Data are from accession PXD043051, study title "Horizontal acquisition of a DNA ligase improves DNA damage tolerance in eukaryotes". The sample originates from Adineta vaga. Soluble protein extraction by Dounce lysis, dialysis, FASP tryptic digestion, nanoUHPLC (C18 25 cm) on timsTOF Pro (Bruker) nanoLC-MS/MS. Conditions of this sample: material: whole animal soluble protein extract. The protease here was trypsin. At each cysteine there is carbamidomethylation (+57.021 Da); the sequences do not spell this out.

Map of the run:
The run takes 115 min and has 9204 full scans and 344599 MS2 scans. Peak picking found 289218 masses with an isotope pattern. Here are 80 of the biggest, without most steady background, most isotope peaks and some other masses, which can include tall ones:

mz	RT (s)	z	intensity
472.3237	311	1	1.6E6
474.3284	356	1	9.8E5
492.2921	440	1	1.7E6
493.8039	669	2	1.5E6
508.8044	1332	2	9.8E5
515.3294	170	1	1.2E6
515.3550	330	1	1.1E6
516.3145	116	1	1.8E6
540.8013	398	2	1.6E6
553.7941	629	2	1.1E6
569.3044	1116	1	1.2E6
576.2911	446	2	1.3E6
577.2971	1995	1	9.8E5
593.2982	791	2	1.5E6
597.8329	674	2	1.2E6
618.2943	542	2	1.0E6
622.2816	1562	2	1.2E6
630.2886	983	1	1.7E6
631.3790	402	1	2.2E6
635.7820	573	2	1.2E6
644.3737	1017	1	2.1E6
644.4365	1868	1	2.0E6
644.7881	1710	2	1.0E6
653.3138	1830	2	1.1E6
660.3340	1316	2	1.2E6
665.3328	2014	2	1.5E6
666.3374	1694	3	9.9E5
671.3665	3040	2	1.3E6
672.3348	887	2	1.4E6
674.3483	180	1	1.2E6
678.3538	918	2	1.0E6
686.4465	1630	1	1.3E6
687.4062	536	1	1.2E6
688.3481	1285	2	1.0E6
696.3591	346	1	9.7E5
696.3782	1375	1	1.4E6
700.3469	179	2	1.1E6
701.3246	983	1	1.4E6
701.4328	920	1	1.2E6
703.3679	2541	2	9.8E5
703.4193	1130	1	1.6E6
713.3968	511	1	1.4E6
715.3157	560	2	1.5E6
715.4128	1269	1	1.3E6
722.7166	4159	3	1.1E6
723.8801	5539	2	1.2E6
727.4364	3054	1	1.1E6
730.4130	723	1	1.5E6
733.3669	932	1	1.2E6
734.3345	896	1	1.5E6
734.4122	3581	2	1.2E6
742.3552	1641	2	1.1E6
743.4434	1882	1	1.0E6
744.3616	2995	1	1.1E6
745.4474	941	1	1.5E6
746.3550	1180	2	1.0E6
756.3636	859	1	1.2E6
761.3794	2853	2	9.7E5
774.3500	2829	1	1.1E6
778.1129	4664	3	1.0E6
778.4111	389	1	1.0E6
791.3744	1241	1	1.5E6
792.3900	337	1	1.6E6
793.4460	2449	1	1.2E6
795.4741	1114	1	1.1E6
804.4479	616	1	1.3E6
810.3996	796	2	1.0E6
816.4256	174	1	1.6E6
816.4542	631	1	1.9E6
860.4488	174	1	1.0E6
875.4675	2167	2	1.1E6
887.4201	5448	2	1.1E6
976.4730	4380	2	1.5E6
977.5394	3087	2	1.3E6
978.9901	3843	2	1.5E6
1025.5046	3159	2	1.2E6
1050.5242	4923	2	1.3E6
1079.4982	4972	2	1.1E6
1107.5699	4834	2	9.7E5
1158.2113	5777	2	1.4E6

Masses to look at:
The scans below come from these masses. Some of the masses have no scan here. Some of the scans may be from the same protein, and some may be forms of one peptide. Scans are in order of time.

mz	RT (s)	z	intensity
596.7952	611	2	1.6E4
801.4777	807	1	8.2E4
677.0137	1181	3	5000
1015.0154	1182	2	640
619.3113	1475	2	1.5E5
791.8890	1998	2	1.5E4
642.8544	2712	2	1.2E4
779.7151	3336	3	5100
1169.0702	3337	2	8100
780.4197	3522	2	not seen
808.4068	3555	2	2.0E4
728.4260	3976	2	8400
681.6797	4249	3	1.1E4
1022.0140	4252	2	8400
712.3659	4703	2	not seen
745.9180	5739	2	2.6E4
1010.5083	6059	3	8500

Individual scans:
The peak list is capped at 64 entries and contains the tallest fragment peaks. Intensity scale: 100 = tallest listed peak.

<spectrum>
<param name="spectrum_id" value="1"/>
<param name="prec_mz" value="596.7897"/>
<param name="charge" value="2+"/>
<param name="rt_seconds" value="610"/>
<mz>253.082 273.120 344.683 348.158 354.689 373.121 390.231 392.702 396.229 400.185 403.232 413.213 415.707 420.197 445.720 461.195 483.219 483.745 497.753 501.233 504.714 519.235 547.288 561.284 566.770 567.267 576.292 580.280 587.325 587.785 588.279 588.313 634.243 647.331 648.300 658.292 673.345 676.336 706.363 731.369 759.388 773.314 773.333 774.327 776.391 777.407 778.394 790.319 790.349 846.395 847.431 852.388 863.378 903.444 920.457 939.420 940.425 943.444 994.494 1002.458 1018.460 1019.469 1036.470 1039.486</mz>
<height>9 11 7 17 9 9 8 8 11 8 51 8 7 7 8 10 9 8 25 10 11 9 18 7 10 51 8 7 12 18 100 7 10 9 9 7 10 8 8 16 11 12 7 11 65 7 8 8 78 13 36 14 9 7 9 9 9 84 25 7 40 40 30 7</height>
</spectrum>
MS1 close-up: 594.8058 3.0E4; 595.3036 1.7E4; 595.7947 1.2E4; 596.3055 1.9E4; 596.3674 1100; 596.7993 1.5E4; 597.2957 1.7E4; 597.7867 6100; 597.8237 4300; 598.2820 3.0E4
Peaks accounted for: y3 +LDR at 403.232, y7 at 852.388, y8 +S at 939.420, y9 +P at 1036.470, b5 at 561.284, b7 +ND at 790.349, b8 +L at 903.444, b9 +D at 1018.460, y2-NH3 at 273.120, y4-NH3 at 501.233, b6-NH3 at 658.292, b7-NH3 at 773.314, p-H2O++ at 587.785, p-NH3++ at 588.279, int. PSY at 348.158, int. GNDL at 400.185, y8 M+1 at 940.425, b9 M+1 at 1019.469
Best hit: RPSYGNDLDR
Probability correct: 99%
Competing matches: none found
From: LIM zinc-binding domain-containing protein (XAT740_LOCUS6176, A0A813WXG0, Adineta ricciae)

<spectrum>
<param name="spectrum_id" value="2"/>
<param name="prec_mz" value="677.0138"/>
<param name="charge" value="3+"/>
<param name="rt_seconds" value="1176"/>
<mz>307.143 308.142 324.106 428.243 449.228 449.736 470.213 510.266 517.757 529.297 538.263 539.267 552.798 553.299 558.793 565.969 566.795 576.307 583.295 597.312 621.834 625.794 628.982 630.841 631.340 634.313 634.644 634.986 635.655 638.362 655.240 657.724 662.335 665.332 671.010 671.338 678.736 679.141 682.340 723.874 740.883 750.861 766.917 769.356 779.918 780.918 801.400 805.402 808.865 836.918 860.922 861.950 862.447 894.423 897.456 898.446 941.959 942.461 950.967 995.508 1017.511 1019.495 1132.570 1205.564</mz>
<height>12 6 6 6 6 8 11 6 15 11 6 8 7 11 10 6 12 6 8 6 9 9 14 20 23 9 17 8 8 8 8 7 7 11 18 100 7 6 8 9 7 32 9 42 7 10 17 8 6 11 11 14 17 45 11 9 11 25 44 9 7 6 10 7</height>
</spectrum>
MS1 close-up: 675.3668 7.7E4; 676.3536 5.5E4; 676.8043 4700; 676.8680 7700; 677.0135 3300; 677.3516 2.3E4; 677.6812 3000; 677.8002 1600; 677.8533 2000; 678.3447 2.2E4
Peaks accounted for: y2 +CK at 307.143, y3 +Y at 470.213, y4 +I at 583.295, y6 +GE at 769.356, y7 +K at 897.456, y7++ at 449.228, y8++ +H at 517.757, y10++ +SE at 625.794, y11++ +L at 682.340, y12++ +H at 750.861, y14++ +TA at 836.918, y15++ +D at 894.423, y16++ +L at 950.967, y16+++ at 634.313, b5 at 529.297, b9 at 995.508, b10 +H at 1132.570, b10++ at 566.795, b11++ +K at 630.841, b13++ +GE at 723.874, b15++ +IY at 861.950, b16++ +C at 941.959, y16-NH3++ at 942.461, b11-H2O++ at 621.834, p-H2O+++ at 671.010, p-NH3+++ at 671.338, b11++ M+1 at 631.340, y16+++ M+1 at 634.644, b15++ M+1 at 862.447
Best hit: KLDTAHLSEHKGEIYCK
Probability correct: 99%
Competing matches: none found
From: LIM zinc-binding domain-containing protein (XAT740_LOCUS6176, A0A813WXG0, Adineta ricciae)

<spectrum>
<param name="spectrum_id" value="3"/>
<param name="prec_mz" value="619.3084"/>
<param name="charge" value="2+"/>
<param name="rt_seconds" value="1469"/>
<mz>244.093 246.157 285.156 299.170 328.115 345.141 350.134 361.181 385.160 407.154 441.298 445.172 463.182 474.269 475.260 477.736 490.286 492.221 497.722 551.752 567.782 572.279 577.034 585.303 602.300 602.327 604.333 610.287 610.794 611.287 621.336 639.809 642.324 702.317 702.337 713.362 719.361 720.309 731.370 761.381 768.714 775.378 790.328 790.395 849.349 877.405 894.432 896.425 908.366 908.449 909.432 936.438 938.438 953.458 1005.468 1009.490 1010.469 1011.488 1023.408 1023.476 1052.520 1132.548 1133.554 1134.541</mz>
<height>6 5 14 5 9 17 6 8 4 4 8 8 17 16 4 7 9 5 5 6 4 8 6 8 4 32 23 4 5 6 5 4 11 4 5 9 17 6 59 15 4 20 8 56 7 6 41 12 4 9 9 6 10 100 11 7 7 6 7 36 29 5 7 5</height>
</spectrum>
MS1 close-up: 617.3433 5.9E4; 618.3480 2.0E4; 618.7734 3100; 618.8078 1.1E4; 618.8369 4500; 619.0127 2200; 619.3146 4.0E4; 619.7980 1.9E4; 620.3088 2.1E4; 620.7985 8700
Peaks accounted for: y4 at 490.286, y5 +N at 604.333, y6 +D at 719.361, y7 +A at 790.395, y8 +Y at 953.458, y9 +V at 1052.520, b3 +NAV at 285.156, y6-NH3 at 702.337, y8-NH3 at 936.438, p-NH3++ at 610.794, int. YAD at 350.134
Best hit: NAVYADNTLEK
Probability correct: 98%
Competing matches: none found
From: a variant or close relative of Protein KTI12 homolog (EDS130_LOCUS6443, A0A813V8L3, Adineta ricciae)

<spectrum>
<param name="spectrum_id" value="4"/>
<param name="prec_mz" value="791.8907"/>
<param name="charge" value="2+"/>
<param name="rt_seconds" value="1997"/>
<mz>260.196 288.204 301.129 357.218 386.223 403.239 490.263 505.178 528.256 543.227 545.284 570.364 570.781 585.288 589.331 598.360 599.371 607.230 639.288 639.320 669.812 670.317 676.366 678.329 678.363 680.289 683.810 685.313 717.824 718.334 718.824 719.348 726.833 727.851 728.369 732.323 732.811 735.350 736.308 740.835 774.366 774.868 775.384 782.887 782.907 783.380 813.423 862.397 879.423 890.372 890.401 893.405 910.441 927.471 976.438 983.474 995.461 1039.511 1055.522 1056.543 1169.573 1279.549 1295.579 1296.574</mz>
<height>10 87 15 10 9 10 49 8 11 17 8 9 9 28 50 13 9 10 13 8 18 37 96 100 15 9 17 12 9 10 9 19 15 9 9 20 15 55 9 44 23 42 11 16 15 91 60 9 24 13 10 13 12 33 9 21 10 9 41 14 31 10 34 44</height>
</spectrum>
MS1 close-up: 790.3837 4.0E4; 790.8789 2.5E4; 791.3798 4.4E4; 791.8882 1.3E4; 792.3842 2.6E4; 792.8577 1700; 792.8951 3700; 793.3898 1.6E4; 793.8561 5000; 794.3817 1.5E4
Peaks accounted for: y2 +LR at 288.204, y4 +SD at 490.263, y5 +V at 589.331, y6 +S at 676.366, y7 +H at 813.423, y8 +N at 927.471, y9 +Q at 1055.522, y10 +N at 1169.573, y10++ at 585.288, y11++ +W at 678.329, y12++ +N at 735.350, b4 at 528.256, b11 at 1295.579, y8-NH3 at 910.441, y11-NH3++ at 669.812, y12-NH3++ at 726.833, b5-NH3 at 639.288, b7-NH3 at 890.401, b8-H2O at 976.438, a3 at 386.223, p-H2O++ at 782.887, p-NH3++ at 783.380, int. NW at 301.129, b11 M+1 at 1296.574
Best hit: INWNQNHSVSDLR
Probability correct: 99%
Competing matches: none found
From: Protein KTI12 homolog (EDS130_LOCUS6443, A0A813V8L3, Adineta ricciae)

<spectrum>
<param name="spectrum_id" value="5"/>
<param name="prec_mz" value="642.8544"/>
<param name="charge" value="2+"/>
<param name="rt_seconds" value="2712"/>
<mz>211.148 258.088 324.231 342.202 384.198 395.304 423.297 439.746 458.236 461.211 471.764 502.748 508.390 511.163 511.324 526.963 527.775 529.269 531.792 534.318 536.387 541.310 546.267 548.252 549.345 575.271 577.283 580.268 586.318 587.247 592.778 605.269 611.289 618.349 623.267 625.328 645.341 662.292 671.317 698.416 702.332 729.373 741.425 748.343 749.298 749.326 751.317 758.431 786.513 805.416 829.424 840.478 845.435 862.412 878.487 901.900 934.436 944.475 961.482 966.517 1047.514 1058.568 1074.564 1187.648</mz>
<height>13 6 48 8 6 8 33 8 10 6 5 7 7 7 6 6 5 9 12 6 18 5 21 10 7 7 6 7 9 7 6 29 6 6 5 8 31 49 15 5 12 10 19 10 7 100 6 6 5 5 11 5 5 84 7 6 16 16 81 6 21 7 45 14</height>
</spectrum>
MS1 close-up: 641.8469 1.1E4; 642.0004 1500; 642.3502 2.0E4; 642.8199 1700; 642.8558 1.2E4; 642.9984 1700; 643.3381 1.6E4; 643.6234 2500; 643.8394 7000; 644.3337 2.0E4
Peaks accounted for: y5 at 548.252, y6 +G at 605.269, y7 +G at 662.292, y8 +S at 749.326, y9 +I at 862.412, y10 +V at 961.482, y11 +I at 1074.564, y12 +L at 1187.648, b2 +PL at 211.148, b3 +I at 324.231, b4 +V at 423.297, b5 +I at 536.387, y11-NH3++ at 529.269, a4 at 395.304, a5 at 508.390
Best hit: PLIVISGGPCSGK
Probability correct: 99%
Competing matches: none found
From: Protein KTI12 homolog (EDS130_LOCUS6443, A0A813V8L3, Adineta ricciae)

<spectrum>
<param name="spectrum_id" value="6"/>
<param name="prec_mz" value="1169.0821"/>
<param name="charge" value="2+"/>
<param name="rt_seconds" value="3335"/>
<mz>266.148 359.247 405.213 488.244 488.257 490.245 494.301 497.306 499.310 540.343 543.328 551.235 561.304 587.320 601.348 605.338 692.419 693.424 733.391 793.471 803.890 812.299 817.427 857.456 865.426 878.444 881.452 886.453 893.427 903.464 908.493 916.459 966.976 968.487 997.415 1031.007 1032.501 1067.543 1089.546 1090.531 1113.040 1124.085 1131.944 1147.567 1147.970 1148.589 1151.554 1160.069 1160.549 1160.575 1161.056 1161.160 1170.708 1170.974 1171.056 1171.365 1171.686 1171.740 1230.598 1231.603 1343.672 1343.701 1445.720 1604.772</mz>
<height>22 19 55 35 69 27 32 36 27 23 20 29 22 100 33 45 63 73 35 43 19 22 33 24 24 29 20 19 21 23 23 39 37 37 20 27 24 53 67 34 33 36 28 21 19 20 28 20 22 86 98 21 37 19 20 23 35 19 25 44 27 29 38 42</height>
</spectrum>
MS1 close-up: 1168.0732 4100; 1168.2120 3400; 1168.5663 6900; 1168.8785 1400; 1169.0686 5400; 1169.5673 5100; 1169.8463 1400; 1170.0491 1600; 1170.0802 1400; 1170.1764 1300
Peaks accounted for: y3 +LAR at 359.247, y6 +PVH at 692.419, y7 +T at 793.471, y9 +CN at 1067.543, y10 +Y at 1230.598, y11 +I at 1343.701, y13 +CT at 1604.772, y15++ +VQ at 916.459, y16++ +T at 966.976, y17++ +Q at 1031.007, b3 +LYQ at 405.213, b5 +TV at 605.338, b6 +Q at 733.391, b7 +C at 893.427, b4-H2O at 488.257, b5-H2O at 587.320, b9-H2O at 1089.546, b9-NH3 at 1090.531, a7 at 865.426, p-H2O++ at 1160.069, p-NH3++ at 1160.575
Best hit: LYQTVQCTIYCNTPVHLAR
Probability correct: 99%
Competing matches: none found
From: a variant or close relative of Protein KTI12 homolog (EDS130_LOCUS6443, A0A813V8L3, Adineta ricciae)

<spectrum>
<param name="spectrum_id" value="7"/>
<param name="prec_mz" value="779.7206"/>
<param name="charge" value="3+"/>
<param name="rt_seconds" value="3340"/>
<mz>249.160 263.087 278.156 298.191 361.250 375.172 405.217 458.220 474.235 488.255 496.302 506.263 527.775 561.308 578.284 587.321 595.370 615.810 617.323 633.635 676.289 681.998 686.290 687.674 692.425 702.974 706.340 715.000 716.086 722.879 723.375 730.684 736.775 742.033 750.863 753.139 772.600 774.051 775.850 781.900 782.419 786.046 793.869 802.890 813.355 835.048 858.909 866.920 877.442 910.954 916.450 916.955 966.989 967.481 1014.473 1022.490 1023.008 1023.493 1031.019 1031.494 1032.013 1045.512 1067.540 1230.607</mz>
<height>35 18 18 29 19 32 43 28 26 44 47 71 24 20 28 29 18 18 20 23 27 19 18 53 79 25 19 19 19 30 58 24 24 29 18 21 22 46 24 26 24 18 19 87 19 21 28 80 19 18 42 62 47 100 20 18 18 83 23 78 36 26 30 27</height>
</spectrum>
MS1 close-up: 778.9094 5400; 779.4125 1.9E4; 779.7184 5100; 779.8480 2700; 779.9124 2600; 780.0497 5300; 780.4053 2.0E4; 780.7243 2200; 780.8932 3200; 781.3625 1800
Same neutral mass as scan 6, at another charge and at about the same time. Recurring here: that scan's b3, y6, y9, y10, y15++, y16++ and y17++.
Peaks accounted for: y4 at 496.302, y5 +V at 595.370, y5++ at 298.191, y6 +P at 692.425, y9 +CNT at 1067.540, y10 +Y at 1230.607, y10++ at 615.810, y12++ +TI at 722.879, y13++ +C at 802.890, y14++ +Q at 866.920, y15++ +V at 916.450, y16++ +T at 966.989, y17++ +Q at 1031.019, y17+++ at 687.674, y18+++ +Y at 742.033, b3 +LYQ at 405.217, b4 +T at 506.263, y17-NH3++ at 1022.490, b4-H2O at 488.255, b5-H2O at 587.321, a2 at 249.160, p-NH3+++ at 774.051, int. CTI at 375.172, y15++ M+1 at 916.955
Best hit: LYQTVQCTIYCNTPVHLAR
Probability correct: 99%
Competing matches: none found
From: a variant or close relative of Protein KTI12 homolog (EDS130_LOCUS6443, A0A813V8L3, Adineta ricciae)

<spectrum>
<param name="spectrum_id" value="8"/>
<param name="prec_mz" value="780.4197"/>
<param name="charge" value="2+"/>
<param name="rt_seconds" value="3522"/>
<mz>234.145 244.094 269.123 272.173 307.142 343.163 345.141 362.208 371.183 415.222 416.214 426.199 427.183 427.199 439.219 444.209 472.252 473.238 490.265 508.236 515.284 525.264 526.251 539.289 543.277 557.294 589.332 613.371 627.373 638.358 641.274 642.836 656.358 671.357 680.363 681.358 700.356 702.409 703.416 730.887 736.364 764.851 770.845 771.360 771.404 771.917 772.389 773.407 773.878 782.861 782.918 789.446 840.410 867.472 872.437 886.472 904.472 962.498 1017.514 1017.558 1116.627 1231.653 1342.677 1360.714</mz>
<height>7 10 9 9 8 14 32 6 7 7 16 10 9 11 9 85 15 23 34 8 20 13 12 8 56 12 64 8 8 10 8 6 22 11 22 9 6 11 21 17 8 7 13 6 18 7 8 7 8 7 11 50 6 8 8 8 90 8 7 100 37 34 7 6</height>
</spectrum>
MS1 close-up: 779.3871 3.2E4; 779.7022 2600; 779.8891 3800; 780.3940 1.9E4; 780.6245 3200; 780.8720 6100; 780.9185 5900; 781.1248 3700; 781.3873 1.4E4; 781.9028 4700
Peaks accounted for: y2 +SK at 234.145, y3 +Q at 362.208, y4 +Q at 490.265, y5 +V at 589.332, y6 +I at 702.409, y7 +S at 789.446, y8 +D at 904.472, y9 +I at 1017.558, y10 +V at 1116.627, y11 +D at 1231.653, y12++ +Q at 680.363, y13++ +T at 730.887, b4 at 444.209, b5 +V at 543.277, b6 +I at 656.358, y4-H2O at 472.252, y4-NH3 at 473.238, y8-H2O at 886.472, y12-NH3 at 1342.677, y12-H2O++ at 671.357, b4-H2O at 426.199, b4-NH3 at 427.183, b5-H2O at 525.264, b5-NH3 at 526.251, b6-H2O at 638.358, b8-H2O at 840.410, a4 at 416.214, a5 at 515.284, p-H2O++ at 771.404, int. QD at 244.094, int. QDV at 343.163, int. TQD at 345.141, int. VIDS at 415.222
Best hit: VTQDVIDSIVQQSK
Probability correct: 50%
Competing matches: VTQDVLDSIVQQSK, 50%
From: Protein KTI12 homolog (EDS130_LOCUS6443, A0A813V8L3, Adineta ricciae)

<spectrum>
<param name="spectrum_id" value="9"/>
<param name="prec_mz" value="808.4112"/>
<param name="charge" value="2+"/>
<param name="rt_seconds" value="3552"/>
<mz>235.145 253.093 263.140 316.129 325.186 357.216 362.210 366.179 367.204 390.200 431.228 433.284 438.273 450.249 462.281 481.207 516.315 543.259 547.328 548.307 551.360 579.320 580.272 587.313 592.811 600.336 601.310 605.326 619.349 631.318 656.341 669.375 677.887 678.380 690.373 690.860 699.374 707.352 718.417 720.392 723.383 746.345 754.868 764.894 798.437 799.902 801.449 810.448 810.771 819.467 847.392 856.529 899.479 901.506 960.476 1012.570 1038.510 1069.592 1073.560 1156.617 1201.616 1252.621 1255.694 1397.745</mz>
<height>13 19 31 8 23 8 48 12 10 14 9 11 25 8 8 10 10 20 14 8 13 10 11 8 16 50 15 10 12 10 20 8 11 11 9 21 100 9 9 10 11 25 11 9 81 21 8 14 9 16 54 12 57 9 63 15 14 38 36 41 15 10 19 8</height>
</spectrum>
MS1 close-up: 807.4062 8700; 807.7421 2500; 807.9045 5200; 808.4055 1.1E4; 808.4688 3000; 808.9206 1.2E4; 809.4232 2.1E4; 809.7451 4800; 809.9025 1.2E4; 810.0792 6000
Peaks accounted for: none
Best hit: none found

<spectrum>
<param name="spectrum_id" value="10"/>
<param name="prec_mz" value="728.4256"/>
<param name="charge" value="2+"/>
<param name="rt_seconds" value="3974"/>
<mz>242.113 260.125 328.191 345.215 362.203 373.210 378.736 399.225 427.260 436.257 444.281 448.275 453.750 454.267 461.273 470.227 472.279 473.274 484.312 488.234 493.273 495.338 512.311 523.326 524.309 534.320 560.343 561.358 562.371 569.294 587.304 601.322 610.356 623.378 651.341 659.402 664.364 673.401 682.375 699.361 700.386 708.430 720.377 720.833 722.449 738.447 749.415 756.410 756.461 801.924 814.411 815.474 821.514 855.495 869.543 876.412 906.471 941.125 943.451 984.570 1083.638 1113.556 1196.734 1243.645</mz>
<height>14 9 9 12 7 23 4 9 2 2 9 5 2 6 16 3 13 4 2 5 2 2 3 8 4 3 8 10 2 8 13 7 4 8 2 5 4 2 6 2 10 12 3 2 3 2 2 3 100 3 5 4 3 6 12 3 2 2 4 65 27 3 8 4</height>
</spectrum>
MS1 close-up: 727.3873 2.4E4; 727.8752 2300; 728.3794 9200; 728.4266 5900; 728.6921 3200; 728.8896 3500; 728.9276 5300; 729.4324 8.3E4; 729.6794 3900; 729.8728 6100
Peaks accounted for: y3 +QSK at 362.203, y4 +V at 461.273, y5 +V at 560.343, y6 +V at 659.402, y7 +P at 756.461, y7++ at 378.736, y8 +I at 869.543, y9 +D at 984.570, y10 +V at 1083.638, y11 +L at 1196.734, b3 +TSA at 260.125, b4 +L at 373.210, b5 +V at 472.279, b6 +D at 587.304, b7 +I at 700.386, y7-H2O at 738.447, b3-H2O at 242.113, b5-H2O at 454.267, b6-H2O at 569.294, b7-H2O at 682.375, a4 at 345.215, a5 at 444.281, int. ALVD at 399.225, int. PVVVQ at 523.326, int. PVVVQS at 610.356
Best hit: TSALVDIPVVVQSK
Probability correct: 99%
Competing matches: none found
From: LIM zinc-binding domain-containing protein (XAT740_LOCUS6176, A0A813WXG0, Adineta ricciae)

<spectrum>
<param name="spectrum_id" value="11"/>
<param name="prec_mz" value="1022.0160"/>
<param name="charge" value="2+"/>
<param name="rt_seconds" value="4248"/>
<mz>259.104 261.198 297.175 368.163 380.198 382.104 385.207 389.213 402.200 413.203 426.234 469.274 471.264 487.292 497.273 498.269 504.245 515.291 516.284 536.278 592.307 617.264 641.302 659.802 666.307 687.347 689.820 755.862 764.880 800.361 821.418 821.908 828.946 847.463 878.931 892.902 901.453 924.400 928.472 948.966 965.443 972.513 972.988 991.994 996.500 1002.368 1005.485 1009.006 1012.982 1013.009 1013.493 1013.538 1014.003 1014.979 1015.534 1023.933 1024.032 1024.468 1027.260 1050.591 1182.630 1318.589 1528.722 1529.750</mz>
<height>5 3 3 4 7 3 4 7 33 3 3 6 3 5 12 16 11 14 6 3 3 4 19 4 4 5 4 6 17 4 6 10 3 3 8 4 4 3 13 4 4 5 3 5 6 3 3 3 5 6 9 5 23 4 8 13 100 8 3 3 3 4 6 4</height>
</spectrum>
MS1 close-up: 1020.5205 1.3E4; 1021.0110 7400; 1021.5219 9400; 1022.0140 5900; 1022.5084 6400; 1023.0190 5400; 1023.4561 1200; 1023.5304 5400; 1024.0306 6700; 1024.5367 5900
Peaks accounted for: y3 +VDR at 389.213, y4 +D at 504.245, y5 +H at 641.302, y7 +FL at 901.453, y11 at 1318.589, y11++ at 659.802, y13 +PI at 1528.722, y13++ at 764.880, y14++ +L at 821.418, b4 at 402.200, b5 +L at 515.291, y13-H2O++ at 755.862, b5-H2O at 497.273, a5 at 487.292, p-H2O++ at 1013.009, p-NH3++ at 1013.493, int. PISD at 413.203
Best hit: STVNLPISDTNFLHDVDR
Probability correct: 90%
Competing matches: none found
From: Protein KTI12 homolog (EDS130_LOCUS6443, A0A813V8L3, Adineta ricciae)

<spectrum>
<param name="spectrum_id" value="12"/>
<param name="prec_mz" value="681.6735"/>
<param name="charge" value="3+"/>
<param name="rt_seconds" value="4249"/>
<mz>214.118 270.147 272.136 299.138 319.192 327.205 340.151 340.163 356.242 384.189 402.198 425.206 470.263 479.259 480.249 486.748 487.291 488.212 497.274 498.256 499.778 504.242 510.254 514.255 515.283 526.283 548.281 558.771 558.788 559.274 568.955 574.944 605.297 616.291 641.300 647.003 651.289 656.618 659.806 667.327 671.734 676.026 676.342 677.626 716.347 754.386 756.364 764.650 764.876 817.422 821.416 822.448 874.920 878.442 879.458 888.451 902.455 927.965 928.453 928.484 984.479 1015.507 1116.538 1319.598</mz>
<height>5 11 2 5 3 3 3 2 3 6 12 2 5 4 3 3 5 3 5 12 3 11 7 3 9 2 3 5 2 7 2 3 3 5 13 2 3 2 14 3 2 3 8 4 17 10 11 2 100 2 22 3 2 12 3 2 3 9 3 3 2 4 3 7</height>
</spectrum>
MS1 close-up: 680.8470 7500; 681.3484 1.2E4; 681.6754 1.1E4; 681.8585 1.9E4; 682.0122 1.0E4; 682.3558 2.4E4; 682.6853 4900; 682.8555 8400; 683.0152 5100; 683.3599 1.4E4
Same neutral mass as scan 11, in a different charge state and at about the same time. The peaks in common include that scan's b4, b5, y4, y5, y11++, y13++ and y14++.
Peaks accounted for: y4 at 504.242, y5 +H at 641.300, y6 +L at 754.386, y8 +NF at 1015.507, y9 +T at 1116.538, y9++ at 558.771, y10++ +D at 616.291, y11++ +S at 659.806, y12++ +I at 716.347, y13++ +P at 764.876, y14++ +L at 821.416, y15++ +N at 878.442, y16++ +V at 927.965, b4 at 402.198, b5 +L at 515.283, y2-H2O at 272.136, y11-NH3++ at 651.289, y13-NH3++ at 756.364, b3-H2O at 270.147, b4-H2O at 384.189, b5-H2O at 497.274, b5-NH3 at 498.256, a5 at 487.291, int. VN at 214.118, int. VNL at 327.205, int. PISDT at 514.255, y9++ M+1 at 559.274
Best hit: STVNLPISDTNFLHDVDR
Probability correct: 99%
Competing matches: none found
From: Protein KTI12 homolog (EDS130_LOCUS6443, A0A813V8L3, Adineta ricciae)

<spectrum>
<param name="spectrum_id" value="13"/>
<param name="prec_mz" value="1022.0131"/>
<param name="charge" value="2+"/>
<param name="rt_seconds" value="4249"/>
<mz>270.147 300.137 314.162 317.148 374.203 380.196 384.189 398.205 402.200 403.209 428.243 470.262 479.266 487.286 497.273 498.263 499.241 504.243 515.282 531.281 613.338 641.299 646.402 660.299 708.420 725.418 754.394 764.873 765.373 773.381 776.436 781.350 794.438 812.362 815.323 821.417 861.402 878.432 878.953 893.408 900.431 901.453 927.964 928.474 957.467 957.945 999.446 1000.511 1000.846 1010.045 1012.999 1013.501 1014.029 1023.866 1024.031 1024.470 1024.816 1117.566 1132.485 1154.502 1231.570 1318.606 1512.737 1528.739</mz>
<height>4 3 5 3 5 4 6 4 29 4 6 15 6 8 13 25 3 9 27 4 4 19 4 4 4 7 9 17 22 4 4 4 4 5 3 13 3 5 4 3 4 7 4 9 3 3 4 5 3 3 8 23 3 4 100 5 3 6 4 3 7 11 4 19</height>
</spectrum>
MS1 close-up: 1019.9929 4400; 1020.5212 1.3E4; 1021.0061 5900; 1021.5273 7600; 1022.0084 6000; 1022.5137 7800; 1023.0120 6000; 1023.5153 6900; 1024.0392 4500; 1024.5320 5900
The same precursor as scan 11 and at about the same time. Recurring here: scan 11's b5, y4, y5, y7, y11, y13, y13++ and y14++.
Peaks accounted for: y4 at 504.243, y5 +H at 641.299, y6 +L at 754.394, y7 +F at 901.453, y10 +DTN at 1231.570, y11 +S at 1318.606, y13 +PI at 1528.739, y13++ at 764.873, y14++ +L at 821.417, y15++ +N at 878.432, y16++ +V at 927.964, b4 at 402.200, b5 +L at 515.282, b7 +PI at 725.418, b3-H2O at 270.147, b4-H2O at 384.189, b5-H2O at 497.273, b5-NH3 at 498.263, b8-H2O at 794.438, a4 at 374.203, a5 at 487.286, p-H2O++ at 1012.999, p-NH3++ at 1013.501, y13++ M+1 at 765.373
Best hit: STVNLPISDTNFLHDVDR
Probability correct: 99%
Competing matches: none found
From: Protein KTI12 homolog (EDS130_LOCUS6443, A0A813V8L3, Adineta ricciae)

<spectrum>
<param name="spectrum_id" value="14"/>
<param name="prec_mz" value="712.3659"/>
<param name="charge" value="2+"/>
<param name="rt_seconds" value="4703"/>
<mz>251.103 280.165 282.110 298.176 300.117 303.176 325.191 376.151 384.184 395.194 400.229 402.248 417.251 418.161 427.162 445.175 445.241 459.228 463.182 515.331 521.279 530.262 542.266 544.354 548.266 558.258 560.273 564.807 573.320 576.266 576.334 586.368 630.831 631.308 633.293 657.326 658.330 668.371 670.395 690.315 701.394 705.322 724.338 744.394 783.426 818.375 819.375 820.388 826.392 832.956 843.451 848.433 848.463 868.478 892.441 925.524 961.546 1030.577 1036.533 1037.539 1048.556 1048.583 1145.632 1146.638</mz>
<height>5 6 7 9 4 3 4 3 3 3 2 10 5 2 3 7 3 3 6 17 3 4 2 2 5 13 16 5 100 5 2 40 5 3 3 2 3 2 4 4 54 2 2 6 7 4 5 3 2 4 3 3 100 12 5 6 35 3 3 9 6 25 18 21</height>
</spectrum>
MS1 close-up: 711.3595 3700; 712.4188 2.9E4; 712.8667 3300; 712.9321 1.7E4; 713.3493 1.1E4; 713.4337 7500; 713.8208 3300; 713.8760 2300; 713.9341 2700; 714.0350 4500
Peaks accounted for: y2 +QR at 303.176, y3 +V at 402.248, y4 +L at 515.331, y5 +A at 586.368, y6 +D at 701.394, y7 +F at 848.463, y8 +I at 961.546, y9 +S at 1048.583, y10 +P at 1145.632, y10++ at 573.320, y11++ +D at 630.831, b3 +YDP at 376.151, b4 +S at 463.182, b5 +I at 576.266, y9-H2O at 1030.577, y10-NH3++ at 564.807, b4-H2O at 445.175, b5-H2O at 558.258, b6-H2O at 705.322, a2 at 251.103, int. PSI-H2O at 280.165, int. DPS-H2O at 282.110, int. PSI at 298.176, int. DPS at 300.117, int. PSIFD at 560.273, int. PSIFDA at 631.308, y10 M+1 at 1146.638
Best hit: YDPSIFDALVQR
Probability correct: 99%
Competing matches: none found
From: Protein KTI12 homolog (EDS130_LOCUS6443, A0A813V8L3, Adineta ricciae)

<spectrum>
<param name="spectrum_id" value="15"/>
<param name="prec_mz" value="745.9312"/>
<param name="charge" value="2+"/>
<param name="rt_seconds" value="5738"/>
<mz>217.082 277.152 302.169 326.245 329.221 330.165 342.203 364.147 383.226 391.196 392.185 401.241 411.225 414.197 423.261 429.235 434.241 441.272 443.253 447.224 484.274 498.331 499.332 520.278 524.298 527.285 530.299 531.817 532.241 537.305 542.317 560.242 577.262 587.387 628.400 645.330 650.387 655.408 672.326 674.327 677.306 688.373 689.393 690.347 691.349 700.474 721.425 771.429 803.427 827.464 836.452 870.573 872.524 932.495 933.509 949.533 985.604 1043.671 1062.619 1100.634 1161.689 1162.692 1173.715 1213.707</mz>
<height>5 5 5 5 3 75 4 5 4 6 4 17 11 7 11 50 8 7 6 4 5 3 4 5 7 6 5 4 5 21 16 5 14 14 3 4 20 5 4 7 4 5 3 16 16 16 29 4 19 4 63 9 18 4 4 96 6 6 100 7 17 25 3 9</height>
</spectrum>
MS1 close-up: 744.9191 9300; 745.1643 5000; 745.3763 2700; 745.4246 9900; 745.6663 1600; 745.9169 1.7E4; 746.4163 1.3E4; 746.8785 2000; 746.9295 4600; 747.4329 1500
Peaks accounted for: y3 +YIK at 423.261, y4 +N at 537.305, y5 +L at 650.387, y6 +A at 721.425, y7 +D at 836.452, y8 +L at 949.533, y9 +I at 1062.619, y9++ at 531.817, y10 +V at 1161.689, b2 +TD at 217.082, b3 +L at 330.165, b4 +V at 429.235, b5 +I at 542.317, b6 +L at 655.408, y4-NH3 at 520.278, b4-H2O at 411.225, a3 at 302.169, a4 at 401.241, int. YI at 277.152, int. LVI at 326.245, int. ILD at 342.203, int. LNY at 391.196, int. DALN at 414.197, int. DLVI at 441.272, y10 M+1 at 1162.692
Best hit: TDLVILDALNYIK
Probability correct: 99%
Competing matches: none found
From: Protein KTI12 homolog (EDS130_LOCUS6443, A0A813V8L3, Adineta ricciae)

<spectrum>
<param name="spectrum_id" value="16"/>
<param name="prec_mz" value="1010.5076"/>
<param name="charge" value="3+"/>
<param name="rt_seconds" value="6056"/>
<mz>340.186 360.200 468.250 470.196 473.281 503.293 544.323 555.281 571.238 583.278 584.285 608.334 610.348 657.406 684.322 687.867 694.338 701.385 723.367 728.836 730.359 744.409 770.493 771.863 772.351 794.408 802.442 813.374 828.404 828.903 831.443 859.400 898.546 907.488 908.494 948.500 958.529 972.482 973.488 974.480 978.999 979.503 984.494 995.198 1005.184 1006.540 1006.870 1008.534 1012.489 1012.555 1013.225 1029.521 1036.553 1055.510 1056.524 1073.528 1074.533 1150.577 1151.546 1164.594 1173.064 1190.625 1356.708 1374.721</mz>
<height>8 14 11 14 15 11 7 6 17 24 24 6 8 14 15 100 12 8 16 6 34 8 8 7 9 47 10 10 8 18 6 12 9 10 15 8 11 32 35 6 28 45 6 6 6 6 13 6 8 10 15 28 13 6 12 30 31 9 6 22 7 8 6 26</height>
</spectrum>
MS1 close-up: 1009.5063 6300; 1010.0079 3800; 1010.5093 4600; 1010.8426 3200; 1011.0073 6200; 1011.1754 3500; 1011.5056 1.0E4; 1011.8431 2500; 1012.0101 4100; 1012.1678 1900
Peaks accounted for: y5 at 608.334, y6 +D at 723.367, y7 +A at 794.408, y8 +I at 907.488, y10 +EQ at 1164.594, y12 +PL at 1374.721, y12++ at 687.867, y13++ +L at 744.409, y17++ at 978.999, y18++ +T at 1029.521, y20++ +EI at 1150.577, b6 at 730.359, b7 +E at 859.400, b8 +I at 972.482, b9 +T at 1073.528, y12-H2O at 1356.708, b9-H2O at 1055.510, int. PLE at 340.186, int. PLFEIT at 701.385, b8 M+1 at 973.488, y17++ M+1 at 979.503, b9 M+1 at 1074.533
Best hit: WDAPLFEITPEDQLPLEQIADYLANK
Probability correct: 99%
Competing matches: none found
From: Protein KTI12 homolog (EDS130_LOCUS6443, A0A813V8L3, Adineta ricciae)

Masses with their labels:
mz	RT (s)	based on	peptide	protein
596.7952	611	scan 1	RPSYGNDLDR	LIM zinc-binding domain-containing protein (A0A813WXG0)
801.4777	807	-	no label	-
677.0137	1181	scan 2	KLDTAHLSEHKGEIYCK	LIM zinc-binding domain-containing protein (A0A813WXG0)
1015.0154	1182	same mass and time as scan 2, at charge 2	KLDTAHLSEHKGEIYCK	LIM zinc-binding domain-containing protein (A0A813WXG0)
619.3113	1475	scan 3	NAVYADNTLEK	a variant or close relative of Protein KTI12 homolog (A0A813V8L3)
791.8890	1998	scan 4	INWNQNHSVSDLR	Protein KTI12 homolog (A0A813V8L3)
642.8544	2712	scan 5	PLIVISGGPCSGK	Protein KTI12 homolog (A0A813V8L3)
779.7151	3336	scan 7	LYQTVQCTIYCNTPVHLAR	a variant or close relative of Protein KTI12 homolog (A0A813V8L3)
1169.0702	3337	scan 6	LYQTVQCTIYCNTPVHLAR	a variant or close relative of Protein KTI12 homolog (A0A813V8L3)
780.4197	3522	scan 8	VTQDVIDSIVQQSK (I or L uncertain)	Protein KTI12 homolog (A0A813V8L3)
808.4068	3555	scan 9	no label	-
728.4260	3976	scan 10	TSALVDIPVVVQSK	LIM zinc-binding domain-containing protein (A0A813WXG0)
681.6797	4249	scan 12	STVNLPISDTNFLHDVDR	Protein KTI12 homolog (A0A813V8L3)
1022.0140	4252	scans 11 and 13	STVNLPISDTNFLHDVDR	Protein KTI12 homolog (A0A813V8L3)
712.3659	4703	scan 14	YDPSIFDALVQR	Protein KTI12 homolog (A0A813V8L3)
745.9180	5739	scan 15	TDLVILDALNYIK	Protein KTI12 homolog (A0A813V8L3)
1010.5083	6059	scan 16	WDAPLFEITPEDQLPLEQIADYLANK	Protein KTI12 homolog (A0A813V8L3)

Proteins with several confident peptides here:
- Scans 1, 2 and 10: 3 peptides of LIM zinc-binding domain-containing protein (XAT740_LOCUS6176, A0A813WXG0, Adineta ricciae). These scans cover residues 116-132, 165-174 and 265-278 of its 495 residues.
- Scans 3, 4, 5, 6, 7, 8, 11, 12, 13, 14, 15 and 16: 9 peptides of Protein KTI12 homolog (EDS130_LOCUS6443, A0A813V8L3, Adineta ricciae) or of its close relatives.